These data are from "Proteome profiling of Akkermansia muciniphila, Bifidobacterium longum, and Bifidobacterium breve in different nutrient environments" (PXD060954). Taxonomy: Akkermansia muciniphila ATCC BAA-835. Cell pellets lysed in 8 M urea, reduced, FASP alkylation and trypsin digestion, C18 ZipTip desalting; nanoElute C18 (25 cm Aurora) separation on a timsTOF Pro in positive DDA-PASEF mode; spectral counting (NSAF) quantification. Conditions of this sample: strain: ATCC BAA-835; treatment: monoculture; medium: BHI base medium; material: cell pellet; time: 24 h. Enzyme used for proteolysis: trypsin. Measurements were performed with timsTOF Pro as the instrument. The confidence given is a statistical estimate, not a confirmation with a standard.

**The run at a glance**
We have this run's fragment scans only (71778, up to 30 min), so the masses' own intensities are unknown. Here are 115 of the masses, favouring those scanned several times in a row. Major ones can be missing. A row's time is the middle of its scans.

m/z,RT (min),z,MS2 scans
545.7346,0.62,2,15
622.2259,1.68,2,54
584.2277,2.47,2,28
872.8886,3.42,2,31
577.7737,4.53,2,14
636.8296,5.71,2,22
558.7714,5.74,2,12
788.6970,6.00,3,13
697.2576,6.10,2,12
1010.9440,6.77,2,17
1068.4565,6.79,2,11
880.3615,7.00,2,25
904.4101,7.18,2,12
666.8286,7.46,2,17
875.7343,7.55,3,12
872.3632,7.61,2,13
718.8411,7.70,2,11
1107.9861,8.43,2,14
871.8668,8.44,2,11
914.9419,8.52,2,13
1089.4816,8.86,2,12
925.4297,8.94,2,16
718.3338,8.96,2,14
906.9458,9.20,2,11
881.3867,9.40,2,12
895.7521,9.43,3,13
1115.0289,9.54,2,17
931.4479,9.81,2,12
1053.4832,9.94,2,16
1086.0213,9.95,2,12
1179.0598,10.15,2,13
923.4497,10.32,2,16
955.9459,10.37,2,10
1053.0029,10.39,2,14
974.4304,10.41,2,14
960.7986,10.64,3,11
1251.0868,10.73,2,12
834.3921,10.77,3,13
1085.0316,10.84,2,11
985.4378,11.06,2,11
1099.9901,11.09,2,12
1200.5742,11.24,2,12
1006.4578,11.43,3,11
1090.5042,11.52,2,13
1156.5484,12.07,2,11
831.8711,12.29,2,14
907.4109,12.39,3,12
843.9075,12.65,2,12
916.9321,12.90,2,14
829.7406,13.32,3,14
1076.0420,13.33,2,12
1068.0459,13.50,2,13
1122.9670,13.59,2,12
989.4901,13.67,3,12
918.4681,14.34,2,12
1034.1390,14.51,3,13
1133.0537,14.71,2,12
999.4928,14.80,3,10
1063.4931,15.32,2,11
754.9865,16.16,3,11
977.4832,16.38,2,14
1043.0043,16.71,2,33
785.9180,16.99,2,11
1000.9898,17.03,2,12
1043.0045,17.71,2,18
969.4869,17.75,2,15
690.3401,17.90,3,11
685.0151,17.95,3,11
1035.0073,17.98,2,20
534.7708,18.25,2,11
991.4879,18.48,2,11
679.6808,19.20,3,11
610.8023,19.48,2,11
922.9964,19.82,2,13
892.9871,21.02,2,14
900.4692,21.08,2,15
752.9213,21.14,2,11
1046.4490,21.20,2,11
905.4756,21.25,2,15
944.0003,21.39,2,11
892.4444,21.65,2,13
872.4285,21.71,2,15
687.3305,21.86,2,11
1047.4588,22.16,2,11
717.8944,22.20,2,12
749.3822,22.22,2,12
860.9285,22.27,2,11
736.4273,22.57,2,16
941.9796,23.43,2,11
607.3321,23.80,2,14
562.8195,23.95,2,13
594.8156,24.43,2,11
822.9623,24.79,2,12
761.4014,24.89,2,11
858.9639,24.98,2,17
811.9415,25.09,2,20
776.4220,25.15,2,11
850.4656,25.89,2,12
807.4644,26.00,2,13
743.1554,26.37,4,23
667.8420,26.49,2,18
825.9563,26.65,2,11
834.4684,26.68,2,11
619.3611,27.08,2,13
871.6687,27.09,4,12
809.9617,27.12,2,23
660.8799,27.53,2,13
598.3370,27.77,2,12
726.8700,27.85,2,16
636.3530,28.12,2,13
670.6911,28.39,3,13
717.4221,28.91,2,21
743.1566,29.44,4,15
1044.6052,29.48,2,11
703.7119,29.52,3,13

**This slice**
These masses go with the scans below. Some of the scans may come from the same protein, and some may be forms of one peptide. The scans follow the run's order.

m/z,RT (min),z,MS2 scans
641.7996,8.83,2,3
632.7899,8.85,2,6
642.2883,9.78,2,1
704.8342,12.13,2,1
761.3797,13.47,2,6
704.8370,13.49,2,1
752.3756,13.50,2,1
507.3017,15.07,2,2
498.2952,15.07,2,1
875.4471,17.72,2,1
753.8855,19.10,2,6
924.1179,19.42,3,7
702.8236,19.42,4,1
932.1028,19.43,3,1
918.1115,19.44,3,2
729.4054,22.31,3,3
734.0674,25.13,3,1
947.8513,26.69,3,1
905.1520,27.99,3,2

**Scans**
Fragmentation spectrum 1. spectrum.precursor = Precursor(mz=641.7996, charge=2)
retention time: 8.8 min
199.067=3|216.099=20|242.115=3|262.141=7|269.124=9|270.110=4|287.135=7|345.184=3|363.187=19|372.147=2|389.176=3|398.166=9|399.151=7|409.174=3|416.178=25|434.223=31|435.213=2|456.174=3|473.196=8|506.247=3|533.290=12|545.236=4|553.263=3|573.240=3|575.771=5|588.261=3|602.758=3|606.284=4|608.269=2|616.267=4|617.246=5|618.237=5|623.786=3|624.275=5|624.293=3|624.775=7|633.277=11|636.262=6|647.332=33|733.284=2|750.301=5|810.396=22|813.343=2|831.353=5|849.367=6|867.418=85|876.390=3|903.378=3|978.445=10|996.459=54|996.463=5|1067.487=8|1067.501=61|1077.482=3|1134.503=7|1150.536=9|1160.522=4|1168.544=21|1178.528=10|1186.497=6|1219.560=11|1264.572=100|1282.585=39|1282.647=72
Putative IDs:
- NTAEGYNVATDK (confidence 99%)
From: Chaperonin GroEL (groEL, B2UKV8)
Peak labels:
m/z 867.42: y8
m/z 1067.50: y10
m/z 1282.59: precursor
m/z 647.33: y6
m/z 434.22: y4
m/z 416.18: b4
m/z 810.40: y7
m/z 1168.54: y11
m/z 216.10: b2
m/z 363.19: y3
m/z 533.29: y5
m/z 633.28: precursor-NH3^2+
m/z 978.45: y9-H2O
m/z 398.17: b4-H2O
m/z 1150.54: y11-H2O
m/z 269.12: b3-H2O
m/z 473.20: b5
m/z 399.15: b4-NH3
m/z 262.14: y2
m/z 287.14: b3
m/z 849.37: b8
m/z 636.26: b6
m/z 831.35: b8-H2O
m/z 996.46: y9
m/z 750.30: b7
m/z 575.77: y11-H2O^2+
m/z 270.11: b3-NH3
m/z 903.38: b9-NH3
m/z 456.17: b5-NH3
m/z 733.28: b7-NH3
m/z 608.27: a6

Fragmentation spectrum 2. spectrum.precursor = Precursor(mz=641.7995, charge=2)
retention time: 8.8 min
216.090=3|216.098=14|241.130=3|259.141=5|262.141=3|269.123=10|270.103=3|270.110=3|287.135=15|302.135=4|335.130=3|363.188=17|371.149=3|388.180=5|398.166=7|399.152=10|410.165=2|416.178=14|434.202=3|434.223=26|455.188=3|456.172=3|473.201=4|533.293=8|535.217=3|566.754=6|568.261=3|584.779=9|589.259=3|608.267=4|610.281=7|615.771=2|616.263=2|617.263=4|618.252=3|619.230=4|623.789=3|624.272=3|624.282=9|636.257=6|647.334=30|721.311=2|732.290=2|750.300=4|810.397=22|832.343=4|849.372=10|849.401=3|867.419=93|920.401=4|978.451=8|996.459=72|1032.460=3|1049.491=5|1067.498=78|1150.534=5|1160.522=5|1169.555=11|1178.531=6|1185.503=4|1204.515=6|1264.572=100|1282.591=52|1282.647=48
Same precursor as scan 1 and at about the same time. The peaks in common include scan 1's y3, y4, y5, y6, y7, y8, y9 and y10.
Putative IDs:
- NTAEGYNVATDK (confidence 99%)
From: Chaperonin GroEL (groEL, B2UKV8)
Peak labels:
m/z 867.42: y8
m/z 1067.50: y10
m/z 996.46: y9
m/z 1282.59: precursor
m/z 647.33: y6
m/z 434.22: y4
m/z 810.40: y7
m/z 363.19: y3
m/z 287.14: b3
m/z 416.18: b4
m/z 216.10: b2
m/z 849.37: b8
m/z 399.15: b4-NH3
m/z 269.12: b3-H2O
m/z 584.78: y11^2+
m/z 978.45: y9-H2O
m/z 533.29: y5
m/z 398.17: b4-H2O
m/z 636.26: b6
m/z 1150.53: y11-H2O
m/z 388.18: a4
m/z 1049.49: y10-H2O
m/z 259.14: a3
m/z 832.34: b8-NH3
m/z 302.14: internal TAE
m/z 619.23: b6-NH3
m/z 473.20: b5
m/z 608.27: a6
m/z 920.40: b9
m/z 750.30: b7
m/z 455.19: b5-H2O
m/z 849.40: y8-H2O
m/z 456.17: b5-NH3
m/z 262.14: y2
m/z 618.25: b6-H2O
m/z 270.11: b3-NH3
m/z 434.20: internal GYNV
m/z 732.29: b7-H2O

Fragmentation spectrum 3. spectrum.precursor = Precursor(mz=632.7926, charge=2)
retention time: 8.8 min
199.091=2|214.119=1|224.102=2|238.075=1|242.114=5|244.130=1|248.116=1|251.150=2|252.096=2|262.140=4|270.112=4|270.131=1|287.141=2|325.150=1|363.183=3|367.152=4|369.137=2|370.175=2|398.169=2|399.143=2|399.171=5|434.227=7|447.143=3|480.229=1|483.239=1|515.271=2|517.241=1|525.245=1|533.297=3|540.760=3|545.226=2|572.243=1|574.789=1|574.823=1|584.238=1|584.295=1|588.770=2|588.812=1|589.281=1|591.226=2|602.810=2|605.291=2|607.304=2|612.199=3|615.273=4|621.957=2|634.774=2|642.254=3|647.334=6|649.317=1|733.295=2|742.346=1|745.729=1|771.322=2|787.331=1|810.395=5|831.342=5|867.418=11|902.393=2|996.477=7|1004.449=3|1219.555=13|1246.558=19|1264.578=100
Relative to scan 2, the neutral mass is about 18.01 Da lighter. The peaks in common include that scan's y2, y3, y4, y5, y6, y7, y8 and y9. Moved by the same mass: that scan's b4 to 398.17, b9 to 902.39.
Putative IDs:
- NT[-18.0106]AEGYNVATDK (confidence 75%)
- NTAE[-18.0106]GYNVATDK (confidence 10%)
From: Chaperonin GroEL (groEL, B2UKV8)
Peak labels (best match):
m/z 1264.58: precursor
m/z 867.42: y8
m/z 434.23: y4
m/z 996.48: y9
m/z 647.33: y6
m/z 810.40: y7
m/z 262.14: y2
m/z 363.18: y3
m/z 533.30: y5
m/z 902.39: b9
m/z 398.17: b4
m/z 370.18: a4
m/z 252.10: b3-NH3
m/z 244.13: y2-H2O
m/z 525.25: y10-H2O^2+

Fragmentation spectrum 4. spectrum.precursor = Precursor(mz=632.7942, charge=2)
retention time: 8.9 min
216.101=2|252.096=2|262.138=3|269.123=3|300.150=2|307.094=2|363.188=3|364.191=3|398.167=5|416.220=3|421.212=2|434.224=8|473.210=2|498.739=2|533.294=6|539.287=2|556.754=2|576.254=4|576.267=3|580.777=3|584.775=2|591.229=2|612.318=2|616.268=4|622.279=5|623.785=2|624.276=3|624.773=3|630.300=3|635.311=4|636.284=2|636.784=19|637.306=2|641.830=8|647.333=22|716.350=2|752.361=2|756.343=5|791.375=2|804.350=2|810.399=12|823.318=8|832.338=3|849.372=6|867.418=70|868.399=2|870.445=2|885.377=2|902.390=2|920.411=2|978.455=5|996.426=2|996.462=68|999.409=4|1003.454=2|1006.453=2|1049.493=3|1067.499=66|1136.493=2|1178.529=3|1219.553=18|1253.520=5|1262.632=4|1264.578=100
Relative to scan 2, the neutral mass is about 18.01 Da lighter. Shared peaks include that scan's y3, y4, y5, y6, y7, y8, y9 and y10. Shifted by that mass: scan 2's b3 to 269.12, b4 to 398.17, b9 to 902.39.
Putative IDs:
- NT[-18.0106]AEGYNVATDK (confidence 80%)
From: Chaperonin GroEL (groEL, B2UKV8), if the peptide is right
Peak labels:
m/z 1264.58: precursor
m/z 867.42: y8
m/z 996.46: y9
m/z 1067.50: y10
m/z 647.33: y6
m/z 810.40: y7
m/z 434.22: y4
m/z 533.29: y5
m/z 398.17: b4
m/z 978.46: y9-H2O
m/z 624.77: precursor-NH3^2+ isotope
m/z 624.28: precursor-NH3^2+
m/z 1049.49: y10-H2O
m/z 269.12: b3
m/z 416.22: y4-H2O
m/z 262.14: y2
m/z 630.30: y6-NH3
m/z 363.19: y3
m/z 902.39: b9
m/z 623.79: precursor-H2O^2+
m/z 885.38: b9-NH3
m/z 1003.45: b10
m/z 252.10: b3-NH3
m/z 498.74: y9^2+

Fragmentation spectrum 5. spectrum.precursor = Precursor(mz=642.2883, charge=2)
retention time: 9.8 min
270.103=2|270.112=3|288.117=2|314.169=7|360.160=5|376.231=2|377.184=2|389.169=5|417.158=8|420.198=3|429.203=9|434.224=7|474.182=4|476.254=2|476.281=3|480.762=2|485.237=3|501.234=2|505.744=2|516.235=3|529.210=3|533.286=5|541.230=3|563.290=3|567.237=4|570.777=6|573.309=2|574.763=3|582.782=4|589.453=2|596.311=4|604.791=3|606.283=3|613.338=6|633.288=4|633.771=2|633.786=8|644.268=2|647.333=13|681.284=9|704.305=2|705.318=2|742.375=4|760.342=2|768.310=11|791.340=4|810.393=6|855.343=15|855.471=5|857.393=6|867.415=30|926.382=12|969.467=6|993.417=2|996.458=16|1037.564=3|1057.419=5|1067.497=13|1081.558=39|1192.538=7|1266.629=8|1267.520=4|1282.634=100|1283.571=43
Compared with scan 1, the neutral mass is about 0.98 Da heavier. Recurring here: that scan's y4, y5, y6, y7, y8, y9 and y10. Shifted by that mass: that scan's b3 to 288.12, b4 to 417.16, b5 to 474.18.
Putative IDs:
- N[+0.9840]TAEGYNVATDK (confidence 95%)
From: Chaperonin GroEL (groEL, B2UKV8)
Peak labels:
m/z 1283.57: precursor
m/z 867.42: y8
m/z 996.46: y9
m/z 1067.50: y10
m/z 647.33: y6
m/z 417.16: b4
m/z 434.22: y4
m/z 810.39: y7
m/z 533.29: y5
m/z 474.18: b5
m/z 633.29: precursor-H2O^2+
m/z 288.12: b3
m/z 270.10: b3-H2O
m/z 633.77: precursor-NH3^2+

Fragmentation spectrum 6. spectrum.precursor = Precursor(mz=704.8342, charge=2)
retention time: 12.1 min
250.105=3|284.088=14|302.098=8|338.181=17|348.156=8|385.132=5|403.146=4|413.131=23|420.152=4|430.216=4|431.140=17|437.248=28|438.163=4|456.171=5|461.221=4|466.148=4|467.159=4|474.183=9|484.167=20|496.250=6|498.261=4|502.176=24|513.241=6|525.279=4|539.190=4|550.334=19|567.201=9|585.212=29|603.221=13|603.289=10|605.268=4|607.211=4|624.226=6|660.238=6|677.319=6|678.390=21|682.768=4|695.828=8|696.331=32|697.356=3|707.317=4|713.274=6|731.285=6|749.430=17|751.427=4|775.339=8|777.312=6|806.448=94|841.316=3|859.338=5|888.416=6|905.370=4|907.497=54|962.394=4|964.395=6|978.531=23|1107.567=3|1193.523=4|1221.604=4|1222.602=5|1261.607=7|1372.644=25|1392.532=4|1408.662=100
Putative IDs:
- EGDEATGAQIVYR (confidence 99%)
From: Chaperonin GroEL (groEL, B2UKV8)
Peak labels:
m/z 1408.66: precursor
m/z 806.45: y7
m/z 907.50: y8
m/z 696.33: precursor-NH3^2+
m/z 585.21: b6-H2O
m/z 437.25: y3
m/z 502.18: b5
m/z 413.13: b4-H2O
m/z 978.53: y9
m/z 678.39: y5
m/z 484.17: b5-H2O
m/z 550.33: y4
m/z 431.14: b4
m/z 749.43: y6
m/z 338.18: y2
m/z 284.09: b3-H2O
m/z 603.22: b6
m/z 603.29: y11-NH3^2+
m/z 474.18: a5
m/z 695.83: precursor-H2O^2+
m/z 302.10: b3
m/z 1261.61: y12-H2O
m/z 731.29: b8
m/z 713.27: b8-H2O
m/z 660.24: b7
m/z 1222.60: y11
m/z 859.34: b9
m/z 403.15: a4
m/z 1107.57: y10
m/z 841.32: b9-H2O

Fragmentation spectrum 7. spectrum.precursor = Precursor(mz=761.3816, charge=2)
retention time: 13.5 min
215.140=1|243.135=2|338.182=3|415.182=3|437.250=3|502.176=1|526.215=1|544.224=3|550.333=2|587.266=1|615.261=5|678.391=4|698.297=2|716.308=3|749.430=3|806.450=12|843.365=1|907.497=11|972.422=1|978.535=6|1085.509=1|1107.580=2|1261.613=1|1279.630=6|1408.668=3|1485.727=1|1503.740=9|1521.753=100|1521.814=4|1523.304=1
Against scan 6, this peptide measures about 113.09 Da heavier. Shared peaks include that scan's y3, y4, y5, y6, y7, y8, y9 and y10. Moved by the same mass: scan 6's b3 to 415.18 (b4 here), b4 to 544.22 (b5 here), b5 to 615.26 (b6 here), b6 to 716.31 (b7 here), b9 to 972.42 (b10 here).
Putative IDs:
- LEGDEATGAQIVYR (confidence 99%)
From: Chaperonin GroEL (groEL, B2UKV8)
Peak labels:
m/z 1521.75: precursor
m/z 806.45: y7
m/z 907.50: y8
m/z 978.54: y9
m/z 1279.63: y12
m/z 615.26: b6
m/z 678.39: y5
m/z 716.31: b7
m/z 1408.67: y13
m/z 544.22: b5
m/z 437.25: y3
m/z 415.18: b4
m/z 749.43: y6
m/z 338.18: y2
m/z 550.33: y4
m/z 698.30: b7-H2O
m/z 1107.58: y10
m/z 243.14: b2
m/z 1261.61: y12-H2O
m/z 587.27: a6
m/z 1085.51: b11
m/z 972.42: b10
m/z 215.14: a2
m/z 526.22: b5-H2O

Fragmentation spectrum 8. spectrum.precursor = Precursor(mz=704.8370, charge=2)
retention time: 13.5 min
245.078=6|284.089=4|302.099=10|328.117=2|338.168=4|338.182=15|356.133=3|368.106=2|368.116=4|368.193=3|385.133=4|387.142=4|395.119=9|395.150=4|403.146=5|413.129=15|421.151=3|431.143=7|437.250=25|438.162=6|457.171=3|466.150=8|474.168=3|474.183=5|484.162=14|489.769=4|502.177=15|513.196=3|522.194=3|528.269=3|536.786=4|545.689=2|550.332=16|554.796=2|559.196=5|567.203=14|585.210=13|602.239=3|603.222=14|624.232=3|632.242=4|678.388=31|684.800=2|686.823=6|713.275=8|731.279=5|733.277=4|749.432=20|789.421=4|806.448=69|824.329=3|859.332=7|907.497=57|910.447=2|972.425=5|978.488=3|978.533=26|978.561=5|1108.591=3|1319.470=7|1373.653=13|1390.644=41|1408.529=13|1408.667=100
Same precursor as scan 6. Recurring here: scan 6's y2, y3, y4, y5, y6, y7, y8 and y9.
Putative IDs:
- EGDEATGAQIVYR (confidence 99%)
From: Chaperonin GroEL (groEL, B2UKV8)
Peak labels:
m/z 1408.67: precursor
m/z 806.45: y7
m/z 907.50: y8
m/z 678.39: y5
m/z 978.53: y9
m/z 437.25: y3
m/z 749.43: y6
m/z 550.33: y4
m/z 413.13: b4-H2O
m/z 502.18: b5
m/z 338.18: y2
m/z 484.16: b5-H2O
m/z 603.22: b6
m/z 585.21: b6-H2O
m/z 302.10: b3
m/z 713.28: b8-H2O
m/z 431.14: b4
m/z 859.33: b9
m/z 245.08: internal DE
m/z 403.15: a4
m/z 474.18: a5
m/z 731.28: b8
m/z 972.43: b10
m/z 489.77: y9^2+
m/z 284.09: b3-H2O
m/z 789.42: y7-NH3

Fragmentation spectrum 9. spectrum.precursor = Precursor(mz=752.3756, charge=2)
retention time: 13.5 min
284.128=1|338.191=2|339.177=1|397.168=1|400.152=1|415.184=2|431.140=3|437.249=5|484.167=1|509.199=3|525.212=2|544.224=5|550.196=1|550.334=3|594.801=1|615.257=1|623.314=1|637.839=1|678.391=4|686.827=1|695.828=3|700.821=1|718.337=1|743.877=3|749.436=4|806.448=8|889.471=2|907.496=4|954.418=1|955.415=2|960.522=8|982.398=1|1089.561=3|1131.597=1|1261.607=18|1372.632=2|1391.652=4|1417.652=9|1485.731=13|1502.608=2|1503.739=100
Against scan 7, this peptide measures about 18.01 Da lighter. The peaks in common include that scan's b4, b5, b6, y3, y4, y5, y6 and y7. Moved by the same mass: that scan's b10 to 954.42, y8 to 889.47, y9 to 960.52, y10 to 1089.56, y12 to 1261.61.
Putative IDs:
- LEGDEAT[-18.0106]GAQIVYR (confidence 85%)
From: Chaperonin GroEL (groEL, B2UKV8)
Peak labels:
m/z 1503.74: precursor
m/z 1261.61: y12
m/z 960.52: y9
m/z 806.45: y7
m/z 437.25: y3
m/z 544.22: b5
m/z 678.39: y5
m/z 749.44: y6
m/z 695.83: y13^2+
m/z 550.33: y4
m/z 431.14: internal EGDE
m/z 1089.56: y10
m/z 415.18: b4
m/z 1372.63: y13-H2O
m/z 889.47: y8
m/z 615.26: b6
m/z 686.83: y13-H2O^2+
m/z 954.42: b10
m/z 397.17: b4-H2O

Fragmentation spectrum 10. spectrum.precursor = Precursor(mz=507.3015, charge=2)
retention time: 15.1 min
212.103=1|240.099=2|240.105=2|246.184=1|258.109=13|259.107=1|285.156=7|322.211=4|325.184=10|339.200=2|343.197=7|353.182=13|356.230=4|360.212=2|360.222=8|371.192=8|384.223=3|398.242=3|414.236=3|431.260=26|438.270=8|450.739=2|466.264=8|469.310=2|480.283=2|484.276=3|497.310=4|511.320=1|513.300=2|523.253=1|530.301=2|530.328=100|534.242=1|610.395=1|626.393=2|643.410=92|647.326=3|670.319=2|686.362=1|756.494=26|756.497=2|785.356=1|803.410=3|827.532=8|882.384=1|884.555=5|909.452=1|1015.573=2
Putative IDs:
- EGALIVANVK (confidence 99%)
From: Chaperonin GroEL (groEL, B2UKV8)
Peak labels:
m/z 530.33: y5
m/z 643.41: y6
m/z 431.26: y4
m/z 353.18: b4-H2O
m/z 258.11: b3
m/z 360.22: y3
m/z 371.19: b4
m/z 466.26: b5-H2O
m/z 827.53: y8
m/z 285.16: internal VAN
m/z 343.20: y3-NH3
m/z 884.56: y9
m/z 322.21: y6^2+
m/z 414.24: y4-NH3
m/z 384.22: internal VANV
m/z 484.28: b5
m/z 756.50: y7
m/z 513.30: y5-NH3
m/z 626.39: y6-NH3
m/z 240.10: b3-H2O
m/z 246.18: y2

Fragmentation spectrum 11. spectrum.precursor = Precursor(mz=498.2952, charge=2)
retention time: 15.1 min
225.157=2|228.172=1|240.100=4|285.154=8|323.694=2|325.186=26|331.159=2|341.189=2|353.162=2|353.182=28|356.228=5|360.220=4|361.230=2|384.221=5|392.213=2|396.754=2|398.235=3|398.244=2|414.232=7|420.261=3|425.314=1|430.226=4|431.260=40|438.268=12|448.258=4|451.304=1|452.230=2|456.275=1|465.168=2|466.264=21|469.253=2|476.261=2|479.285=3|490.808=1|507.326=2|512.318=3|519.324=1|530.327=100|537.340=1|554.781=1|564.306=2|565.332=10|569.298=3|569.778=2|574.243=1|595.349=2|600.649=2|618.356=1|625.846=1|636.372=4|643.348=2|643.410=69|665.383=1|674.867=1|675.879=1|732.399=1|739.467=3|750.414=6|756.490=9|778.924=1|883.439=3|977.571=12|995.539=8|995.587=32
Against scan 10, this peptide measures about 18.01 Da lighter. Recurring here: scan 10's y3, y4, y5, y6 and y7. Shifted by that mass: scan 10's b3 to 240.10, b4 to 353.18, b5 to 466.26.
Putative IDs:
- [-18.0106]-EGALIVANVK (confidence 75%)
From: Chaperonin GroEL (groEL, B2UKV8), if the peptide is right
Peak labels:
m/z 530.33: y5
m/z 643.41: y6
m/z 431.26: y4
m/z 995.59: precursor
m/z 353.18: b4
m/z 325.19: a4
m/z 466.26: b5
m/z 438.27: a5
m/z 565.33: b6
m/z 756.49: y7
m/z 285.15: internal VAN
m/z 414.23: y4-NH3
m/z 750.41: b8
m/z 384.22: internal VANV
m/z 240.10: b3
m/z 360.22: y3
m/z 448.26: b5-H2O
m/z 636.37: b7
m/z 739.47: y7-NH3
m/z 618.36: b7-H2O
m/z 732.40: b8-H2O
m/z 537.34: a6

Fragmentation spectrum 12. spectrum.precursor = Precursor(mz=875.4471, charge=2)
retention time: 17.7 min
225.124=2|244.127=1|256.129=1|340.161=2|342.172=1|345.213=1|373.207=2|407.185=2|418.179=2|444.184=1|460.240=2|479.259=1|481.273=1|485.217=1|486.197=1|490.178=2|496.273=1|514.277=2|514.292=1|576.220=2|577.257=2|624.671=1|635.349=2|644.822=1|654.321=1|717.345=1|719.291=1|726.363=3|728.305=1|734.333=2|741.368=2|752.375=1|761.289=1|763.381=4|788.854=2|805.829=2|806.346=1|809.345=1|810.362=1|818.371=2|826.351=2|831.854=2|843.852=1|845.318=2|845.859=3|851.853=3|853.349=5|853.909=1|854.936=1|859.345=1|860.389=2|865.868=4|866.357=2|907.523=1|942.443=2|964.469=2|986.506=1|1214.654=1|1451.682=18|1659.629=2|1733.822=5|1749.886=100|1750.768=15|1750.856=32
Putative IDs:
- DKYEDLLSAGVVDPTK (confidence 50%)
From: Chaperonin GroEL (groEL, B2UKV8), if the peptide is right
Peak labels:
m/z 1749.89: precursor
m/z 407.19: b3
m/z 860.39: b7-NH3
m/z 964.47: b8
m/z 460.24: y4
m/z 244.13: b2
m/z 345.21: y3
m/z 1214.65: y12

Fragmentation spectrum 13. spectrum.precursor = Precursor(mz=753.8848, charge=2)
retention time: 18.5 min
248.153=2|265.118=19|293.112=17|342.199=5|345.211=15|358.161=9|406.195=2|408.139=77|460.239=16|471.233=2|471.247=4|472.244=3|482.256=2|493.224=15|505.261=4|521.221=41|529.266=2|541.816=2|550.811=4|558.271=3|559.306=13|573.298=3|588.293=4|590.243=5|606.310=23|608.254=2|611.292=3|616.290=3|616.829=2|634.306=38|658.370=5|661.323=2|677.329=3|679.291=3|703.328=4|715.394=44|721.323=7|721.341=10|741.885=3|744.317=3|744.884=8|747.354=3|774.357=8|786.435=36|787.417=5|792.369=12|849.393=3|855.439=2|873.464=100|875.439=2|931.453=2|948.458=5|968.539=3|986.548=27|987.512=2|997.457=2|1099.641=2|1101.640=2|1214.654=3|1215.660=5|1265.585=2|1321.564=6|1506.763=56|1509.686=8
Putative IDs:
- YEDLLSAGVVDPTK (confidence 99%)
From: Chaperonin GroEL (groEL, B2UKV8)
Peak labels:
m/z 873.46: y9
m/z 408.14: b3
m/z 1506.76: precursor
m/z 715.39: y7
m/z 521.22: b4
m/z 634.31: b5
m/z 786.44: y8
m/z 986.55: y10
m/z 606.31: a5
m/z 265.12: a2
m/z 293.11: b2
m/z 460.24: y4
m/z 493.22: a4
m/z 345.21: y3
m/z 559.31: y5
m/z 792.37: b7
m/z 721.34: b6
m/z 358.16: internal EDL
m/z 774.36: b7-H2O
m/z 744.88: precursor-H2O^2+
m/z 948.46: b9
m/z 658.37: y6
m/z 342.20: internal DLL
m/z 703.33: b6-H2O
m/z 849.39: b8
m/z 616.29: b5-H2O
m/z 968.54: y10-H2O
m/z 1214.65: y12
m/z 1099.64: y11

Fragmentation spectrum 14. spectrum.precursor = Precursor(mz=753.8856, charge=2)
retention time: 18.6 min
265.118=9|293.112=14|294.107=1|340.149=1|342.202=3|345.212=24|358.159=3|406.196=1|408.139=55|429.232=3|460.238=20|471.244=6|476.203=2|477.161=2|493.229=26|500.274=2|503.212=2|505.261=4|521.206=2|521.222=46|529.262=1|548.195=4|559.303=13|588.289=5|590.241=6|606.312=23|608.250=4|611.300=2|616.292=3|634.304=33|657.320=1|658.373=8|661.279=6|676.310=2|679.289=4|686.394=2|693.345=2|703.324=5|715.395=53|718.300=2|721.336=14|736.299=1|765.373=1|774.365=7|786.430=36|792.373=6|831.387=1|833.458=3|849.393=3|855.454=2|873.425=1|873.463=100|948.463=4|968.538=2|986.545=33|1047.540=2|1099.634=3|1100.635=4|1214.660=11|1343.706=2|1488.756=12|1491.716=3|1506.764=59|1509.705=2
The same precursor as scan 13 and at about the same time. Recurring here: scan 13's y5, y6, y7, y8, y9, y10, y11 and y12.
Putative IDs:
- YEDLLSAGVVDPTK (confidence 99%)
From: Chaperonin GroEL (groEL, B2UKV8)
Peak labels:
m/z 873.46: y9
m/z 1506.76: precursor
m/z 408.14: b3
m/z 715.40: y7
m/z 521.22: b4
m/z 786.43: y8
m/z 634.30: b5
m/z 986.55: y10
m/z 493.23: a4
m/z 345.21: y3
m/z 606.31: a5
m/z 460.24: y4
m/z 721.34: b6
m/z 293.11: b2
m/z 559.30: y5
m/z 1214.66: y12
m/z 265.12: a2
m/z 658.37: y6
m/z 774.37: b7-H2O
m/z 792.37: b7
m/z 471.24: internal EDLL
m/z 703.32: b6-H2O
m/z 948.46: b9
m/z 1100.64: y11 isotope
m/z 849.39: b8
m/z 616.29: b5-H2O
m/z 342.20: internal DLL
m/z 1099.63: y11
m/z 358.16: internal EDL
m/z 429.23: internal DLLS
m/z 1343.71: y13
m/z 855.45: y9-H2O
m/z 1047.54: b10
m/z 693.35: a6
m/z 503.21: b4-H2O
m/z 968.54: y10-H2O
m/z 831.39: b8-H2O
m/z 340.15: internal EDL-H2O

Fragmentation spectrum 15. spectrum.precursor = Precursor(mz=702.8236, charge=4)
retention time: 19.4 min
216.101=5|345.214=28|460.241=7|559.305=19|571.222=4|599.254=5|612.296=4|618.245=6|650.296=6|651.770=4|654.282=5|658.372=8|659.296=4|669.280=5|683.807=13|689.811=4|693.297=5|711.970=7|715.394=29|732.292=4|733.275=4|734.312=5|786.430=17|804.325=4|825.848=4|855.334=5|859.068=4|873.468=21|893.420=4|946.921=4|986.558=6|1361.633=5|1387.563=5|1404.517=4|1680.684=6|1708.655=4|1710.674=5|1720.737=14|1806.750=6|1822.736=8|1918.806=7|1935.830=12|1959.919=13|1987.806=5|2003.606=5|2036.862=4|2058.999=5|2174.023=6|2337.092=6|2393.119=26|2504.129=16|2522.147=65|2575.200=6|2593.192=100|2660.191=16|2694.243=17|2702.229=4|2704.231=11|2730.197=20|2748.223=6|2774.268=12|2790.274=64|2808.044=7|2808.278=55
Relative to scan 14, the neutral mass is about 1301.51 Da heavier. Shared peaks include that scan's y3, y4, y5, y6, y7, y8, y9 and y10. Shifted by that mass: that scan's b4 to 1822.74 (b16 here), b5 to 1935.83 (b17 here).
Putative IDs:
- NTAEGYNVATDKYEDLLSAGVVDPTK plus a calcium ion in place of two protons (+37.947 Da), site not determined (confidence 90%)
From: Chaperonin GroEL (groEL, B2UKV8)
Peak labels:
m/z 2593.19: y24
m/z 2522.15: y23
m/z 2808.28: precursor
m/z 715.39: y7
m/z 345.21: y3
m/z 2393.12: y22
m/z 873.47: y9
m/z 559.31: y5
m/z 786.43: y8
m/z 2694.24: y25
m/z 2504.13: y23-H2O
m/z 1959.92: y18
m/z 1935.83: b17
m/z 658.37: y6
m/z 1822.74: b16
m/z 460.24: y4
m/z 1918.81: b17-NH3
m/z 618.25: b6-H2O
m/z 986.56: y10
m/z 2575.20: y24-H2O
m/z 2059.00: y19
m/z 855.33: b15^2+
m/z 216.10: b2
m/z 651.77: b12^2+
m/z 732.29: b7-H2O
m/z 733.28: b7-NH3

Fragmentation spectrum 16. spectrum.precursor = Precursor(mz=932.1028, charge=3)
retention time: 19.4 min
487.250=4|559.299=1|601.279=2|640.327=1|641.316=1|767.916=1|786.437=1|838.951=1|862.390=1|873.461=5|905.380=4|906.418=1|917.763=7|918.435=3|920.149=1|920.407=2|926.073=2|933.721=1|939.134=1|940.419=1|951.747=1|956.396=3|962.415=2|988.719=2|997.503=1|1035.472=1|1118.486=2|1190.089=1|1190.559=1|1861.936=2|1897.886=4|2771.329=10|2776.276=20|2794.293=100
Putative IDs:
- NTAEGYNVATDKYEDLLSAGVVDPTK with an aluminium ion in place of three protons (+23.958 Da) (unlocalised) (confidence 40%)
From: Chaperonin GroEL (groEL, B2UKV8), if the peptide is right
Peak labels:
m/z 2794.29: precursor
m/z 873.46: y9
m/z 920.41: b9
m/z 1118.49: b21^2+
m/z 786.44: y8
m/z 559.30: y5
m/z 1190.09: y22^2+

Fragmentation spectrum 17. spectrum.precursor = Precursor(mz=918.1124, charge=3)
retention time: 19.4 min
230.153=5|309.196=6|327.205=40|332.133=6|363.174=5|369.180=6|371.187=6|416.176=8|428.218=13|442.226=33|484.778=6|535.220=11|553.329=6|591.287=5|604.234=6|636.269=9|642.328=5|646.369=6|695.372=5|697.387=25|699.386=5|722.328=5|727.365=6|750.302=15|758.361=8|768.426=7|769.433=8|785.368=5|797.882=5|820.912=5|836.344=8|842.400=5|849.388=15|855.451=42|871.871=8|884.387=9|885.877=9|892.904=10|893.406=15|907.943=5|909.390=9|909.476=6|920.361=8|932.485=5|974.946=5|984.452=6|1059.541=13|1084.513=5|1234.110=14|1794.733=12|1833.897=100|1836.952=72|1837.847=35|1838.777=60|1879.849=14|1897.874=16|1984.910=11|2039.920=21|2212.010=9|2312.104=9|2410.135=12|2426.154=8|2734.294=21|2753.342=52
Putative IDs: no reliable match

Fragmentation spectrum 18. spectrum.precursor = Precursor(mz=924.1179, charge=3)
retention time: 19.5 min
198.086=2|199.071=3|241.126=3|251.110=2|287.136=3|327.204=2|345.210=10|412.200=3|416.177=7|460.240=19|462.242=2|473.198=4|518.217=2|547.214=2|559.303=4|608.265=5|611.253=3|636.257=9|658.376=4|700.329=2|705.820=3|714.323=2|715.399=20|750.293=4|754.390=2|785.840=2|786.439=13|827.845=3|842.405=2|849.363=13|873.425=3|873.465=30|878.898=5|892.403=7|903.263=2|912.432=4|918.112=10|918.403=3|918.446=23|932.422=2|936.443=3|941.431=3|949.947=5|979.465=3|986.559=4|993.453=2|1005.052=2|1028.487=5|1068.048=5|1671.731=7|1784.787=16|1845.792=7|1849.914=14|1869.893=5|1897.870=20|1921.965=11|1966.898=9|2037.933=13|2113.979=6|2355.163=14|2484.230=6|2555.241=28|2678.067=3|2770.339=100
Against scan 15, the neutral mass is about 37.93 Da lighter. Recurring here: that scan's y3, y4, y5, y6, y7, y8, y9 and y10. Shifted by that mass: that scan's b16 to 1784.79, b17 to 1897.87, y18 to 1921.97, y22 to 2355.16, y23 to 2484.23.
Putative IDs:
- NTAEGYNVATDKYEDLLSAGVVDPTK (confidence 99%)
From: Chaperonin GroEL (groEL, B2UKV8)
Peak labels:
m/z 2770.34: precursor
m/z 873.47: y9
m/z 2555.24: y24
m/z 918.45: precursor-NH3^3+
m/z 1897.87: b17
m/z 715.40: y7
m/z 460.24: y4
m/z 1784.79: b16
m/z 2355.16: y22
m/z 786.44: y8
m/z 2037.93: b19-H2O
m/z 849.36: b8
m/z 1921.97: y18
m/z 345.21: y3
m/z 918.11: precursor-H2O^3+
m/z 1966.90: b18-H2O
m/z 636.26: b6
m/z 1671.73: b15
m/z 416.18: b4
m/z 2484.23: y23
m/z 1028.49: b19^2+
m/z 1068.05: y20^2+
m/z 1869.89: a17
m/z 608.27: a6
m/z 986.56: y10
m/z 658.38: y6
m/z 559.30: y5
m/z 473.20: b5
m/z 750.29: b7
m/z 287.14: b3
m/z 827.85: b15-NH3^2+
m/z 705.82: b13-NH3^2+
m/z 199.07: b2-NH3
m/z 327.20: y3-H2O
m/z 714.32: b13^2+
m/z 198.09: b2-H2O

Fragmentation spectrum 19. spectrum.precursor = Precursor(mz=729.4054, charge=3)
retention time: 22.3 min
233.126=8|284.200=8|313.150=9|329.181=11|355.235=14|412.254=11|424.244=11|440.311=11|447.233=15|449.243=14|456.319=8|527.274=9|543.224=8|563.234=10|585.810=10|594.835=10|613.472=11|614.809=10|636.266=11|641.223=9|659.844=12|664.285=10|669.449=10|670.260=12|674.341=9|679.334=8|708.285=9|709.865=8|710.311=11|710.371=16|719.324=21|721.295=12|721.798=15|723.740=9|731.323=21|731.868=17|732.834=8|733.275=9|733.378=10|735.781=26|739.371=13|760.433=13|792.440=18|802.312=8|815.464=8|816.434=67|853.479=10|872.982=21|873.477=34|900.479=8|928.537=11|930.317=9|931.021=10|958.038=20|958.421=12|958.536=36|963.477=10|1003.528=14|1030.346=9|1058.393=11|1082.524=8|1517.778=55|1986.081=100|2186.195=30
Putative IDs:
- SIAGLLLTTEC[+57.0215]VIADKPEKK (confidence 70%)
From: Chaperonin GroEL (groEL, B2UKV8), if the peptide is right
Peak labels:
m/z 1986.08: y18
m/z 816.43: y14^2+
m/z 958.54: y17^2+ isotope
m/z 873.48: y15^2+ isotope
m/z 2186.20: precursor
m/z 872.98: y15^2+
m/z 958.04: y17^2+
m/z 355.24: internal IAGL
m/z 329.18: b4
m/z 928.54: y8
m/z 585.81: y10-NH3^2+
m/z 723.74: precursor-NH3^3+
m/z 815.46: y7

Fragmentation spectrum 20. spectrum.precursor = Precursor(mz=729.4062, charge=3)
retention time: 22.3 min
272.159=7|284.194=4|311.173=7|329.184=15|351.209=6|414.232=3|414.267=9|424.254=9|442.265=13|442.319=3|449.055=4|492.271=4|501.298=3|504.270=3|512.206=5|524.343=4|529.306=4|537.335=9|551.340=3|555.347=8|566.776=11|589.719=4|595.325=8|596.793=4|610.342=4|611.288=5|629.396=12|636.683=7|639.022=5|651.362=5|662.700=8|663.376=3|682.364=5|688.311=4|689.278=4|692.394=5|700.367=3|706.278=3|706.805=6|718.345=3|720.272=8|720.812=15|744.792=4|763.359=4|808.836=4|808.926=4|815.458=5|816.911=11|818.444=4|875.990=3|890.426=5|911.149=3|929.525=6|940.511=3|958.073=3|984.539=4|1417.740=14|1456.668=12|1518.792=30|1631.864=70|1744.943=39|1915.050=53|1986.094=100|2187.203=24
Putative IDs:
- SIAGLLLTTEC[+57.0215]VIADKPEKK (confidence 99%)
From: Chaperonin GroEL (groEL, B2UKV8)
Peak labels:
m/z 1986.09: y18
m/z 1631.86: y14
m/z 1915.05: y17
m/z 1744.94: y15
m/z 1518.79: y13
m/z 329.18: b4
m/z 1417.74: y12
m/z 442.27: b5
m/z 629.40: y5
m/z 537.34: b6-H2O
m/z 424.25: b5-H2O
m/z 414.27: a5
m/z 555.35: b6
m/z 662.70: y18^3+
m/z 272.16: b3
m/z 311.17: b4-H2O
m/z 929.53: y16^2+
m/z 815.46: y7
m/z 639.02: y17^3+
m/z 284.19: internal GLL
m/z 984.54: y18-H2O^2+
m/z 501.30: y4
m/z 700.37: y12-H2O^2+

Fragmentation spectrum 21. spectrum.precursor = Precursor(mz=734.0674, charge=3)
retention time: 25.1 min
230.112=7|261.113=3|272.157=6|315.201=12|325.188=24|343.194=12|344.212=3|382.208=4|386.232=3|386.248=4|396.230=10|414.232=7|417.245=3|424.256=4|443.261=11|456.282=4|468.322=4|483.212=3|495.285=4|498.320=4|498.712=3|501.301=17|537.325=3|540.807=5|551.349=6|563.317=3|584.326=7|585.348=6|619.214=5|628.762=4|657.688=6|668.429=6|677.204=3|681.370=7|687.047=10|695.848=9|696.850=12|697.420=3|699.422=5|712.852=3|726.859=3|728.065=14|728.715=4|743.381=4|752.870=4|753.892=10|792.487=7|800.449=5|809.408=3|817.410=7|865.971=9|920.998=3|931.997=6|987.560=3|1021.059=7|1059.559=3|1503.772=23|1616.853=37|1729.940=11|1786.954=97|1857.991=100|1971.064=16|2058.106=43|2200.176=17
Putative IDs:
- AASIAGLLLTTEC[+57.0215]VIADKPEK (confidence 99%)
From: Chaperonin GroEL (groEL, B2UKV8)
Peak labels:
m/z 1857.99: y17
m/z 1786.95: y16
m/z 2058.11: y19
m/z 1616.85: y14
m/z 325.19: b4-H2O
m/z 1503.77: y13
m/z 501.30: y4
m/z 2200.18: precursor
m/z 1971.06: y18
m/z 728.07: precursor-H2O^3+
m/z 343.19: b4
m/z 315.20: a4
m/z 1729.94: y15
m/z 695.85: y12^2+
m/z 414.23: b5
m/z 792.49: b9-H2O
m/z 230.11: b3
m/z 272.16: internal ASI
m/z 800.45: y7
m/z 743.38: y13-H2O^2+
m/z 921.00: y17-NH3^2+
m/z 697.42: b8
m/z 1059.56: y9

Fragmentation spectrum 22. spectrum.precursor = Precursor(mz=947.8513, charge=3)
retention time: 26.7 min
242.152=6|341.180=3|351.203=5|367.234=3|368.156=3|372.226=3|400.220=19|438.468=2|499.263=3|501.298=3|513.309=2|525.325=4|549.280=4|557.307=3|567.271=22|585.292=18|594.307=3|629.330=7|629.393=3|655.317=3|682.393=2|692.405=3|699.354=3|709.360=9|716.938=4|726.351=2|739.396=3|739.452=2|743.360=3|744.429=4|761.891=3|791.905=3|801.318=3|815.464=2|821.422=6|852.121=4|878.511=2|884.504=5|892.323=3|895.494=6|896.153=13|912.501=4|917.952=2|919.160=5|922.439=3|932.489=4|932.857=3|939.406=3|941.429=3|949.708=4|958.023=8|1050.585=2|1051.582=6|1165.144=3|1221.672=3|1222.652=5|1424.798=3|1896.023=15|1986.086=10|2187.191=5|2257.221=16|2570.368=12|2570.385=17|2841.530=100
Relative to scan 20, this peptide measures about 655.34 Da heavier. The peaks in common include scan 20's y4, y5, y7 and y18. Shifted by that mass: scan 20's y17 to 2570.39 (y24 here).
Putative IDs:
- SALQNAASIAGLLLTTEC[+57.0215]VIADKPEKK (confidence 90%)
From: Chaperonin GroEL (groEL, B2UKV8)
Peak labels:
m/z 2841.53: precursor
m/z 400.22: b4
m/z 585.29: b6
m/z 2570.39: y24
m/z 2257.22: y21
m/z 1896.02: b19-H2O
m/z 1986.09: y18
m/z 709.36: y12^2+
m/z 958.02: y17^2+
m/z 242.15: y4-H2O^2+
m/z 744.43: y6
m/z 743.36: b8
m/z 629.39: y5
m/z 1424.80: b15
m/z 1221.67: y23^2+
m/z 501.30: y4
m/z 341.18: internal DKP
m/z 726.35: b8-NH3
m/z 815.46: y7

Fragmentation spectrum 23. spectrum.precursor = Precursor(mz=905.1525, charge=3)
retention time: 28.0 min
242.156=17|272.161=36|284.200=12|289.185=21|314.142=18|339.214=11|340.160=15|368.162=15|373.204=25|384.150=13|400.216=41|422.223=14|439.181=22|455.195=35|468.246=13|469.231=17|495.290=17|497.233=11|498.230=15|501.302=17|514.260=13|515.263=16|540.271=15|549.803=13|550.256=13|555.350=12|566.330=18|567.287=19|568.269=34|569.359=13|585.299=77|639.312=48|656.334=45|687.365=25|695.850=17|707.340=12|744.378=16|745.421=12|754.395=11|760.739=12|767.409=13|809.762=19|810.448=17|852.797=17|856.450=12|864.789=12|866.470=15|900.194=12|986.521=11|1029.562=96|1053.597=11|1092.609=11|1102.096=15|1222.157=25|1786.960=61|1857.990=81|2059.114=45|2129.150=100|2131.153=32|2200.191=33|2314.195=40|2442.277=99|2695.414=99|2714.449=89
Compared with scan 22, the neutral mass is about 128.10 Da lighter. Recurring here: scan 22's b4 and b6. Moved by the same mass: scan 22's y4 to 373.20 (y3 here), y5 to 501.30 (y4 here), y7 to 687.37 (y6 here), y18 to 1857.99 (y17 here), y21 to 2129.15 (y20 here).
Putative IDs:
- SALQNAASIAGLLLTTEC[+57.0215]VIADKPEK (confidence 90%)
From: Chaperonin GroEL (groEL, B2UKV8)
Peak labels:
m/z 2129.15: y20
m/z 2442.28: y23
m/z 1029.56: y19^2+
m/z 1857.99: y17
m/z 585.30: b6
m/z 1786.96: y16
m/z 639.31: b7-NH3
m/z 656.33: b7
m/z 400.22: b4
m/z 2314.20: y22
m/z 272.16: b3
m/z 568.27: b6-NH3
m/z 2200.19: y21
m/z 687.37: y6
m/z 373.20: y3
m/z 567.29: b6-H2O
m/z 501.30: y4
m/z 695.85: y12^2+
m/z 514.26: b5
m/z 856.45: b9
m/z 497.23: b5-NH3

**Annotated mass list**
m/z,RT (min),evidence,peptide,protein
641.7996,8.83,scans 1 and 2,NTAEGYNVATDK,groEL
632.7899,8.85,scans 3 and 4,NT[-18.0106]AEGYNVATDK (uncertain),"groEL, if the peptide is right"
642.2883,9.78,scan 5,N[+0.9840]TAEGYNVATDK,groEL
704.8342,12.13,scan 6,EGDEATGAQIVYR,groEL
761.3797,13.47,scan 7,LEGDEATGAQIVYR,groEL
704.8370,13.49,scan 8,EGDEATGAQIVYR,groEL
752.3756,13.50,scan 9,LEGDEAT[-18.0106]GAQIVYR,groEL
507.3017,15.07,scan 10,EGALIVANVK,groEL
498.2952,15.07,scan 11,[-18.0106]-EGALIVANVK (uncertain),"groEL, if the peptide is right"
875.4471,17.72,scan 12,DKYEDLLSAGVVDPTK (uncertain),"groEL, if the peptide is right"
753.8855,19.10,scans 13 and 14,YEDLLSAGVVDPTK,groEL
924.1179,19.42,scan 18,NTAEGYNVATDKYEDLLSAGVVDPTK,groEL
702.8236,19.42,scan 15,"NTAEGYNVATDKYEDLLSAGVVDPTK and a calcium ion in place of two protons (+37.947 Da), position not fixed by the fragments",groEL
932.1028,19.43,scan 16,"NTAEGYNVATDKYEDLLSAGVVDPTK, carrying an aluminium ion in place of three protons (+23.958 Da) at an undetermined site (only a guess)","groEL, if the peptide is right"
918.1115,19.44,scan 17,no label,-
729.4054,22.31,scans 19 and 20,SIAGLLLTTEC[+57.0215]VIADKPEKK,groEL
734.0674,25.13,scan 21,AASIAGLLLTTEC[+57.0215]VIADKPEK,groEL
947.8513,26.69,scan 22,SALQNAASIAGLLLTTEC[+57.0215]VIADKPEKK,groEL
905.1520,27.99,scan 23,SALQNAASIAGLLLTTEC[+57.0215]VIADKPEK,groEL

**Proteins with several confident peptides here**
- Scans 1, 2, 3, 5, 6, 7, 8, 9, 10, 13, 14, 15, 18, 20, 21, 22 and 23: 10 peptides of Chaperonin GroEL (groEL, B2UKV8). These scans cover residues 430-443, 459-468, 472-497 and 501-527 of its 550 residues. Scans 4, 11, 12, 16 and 19 may belong here too.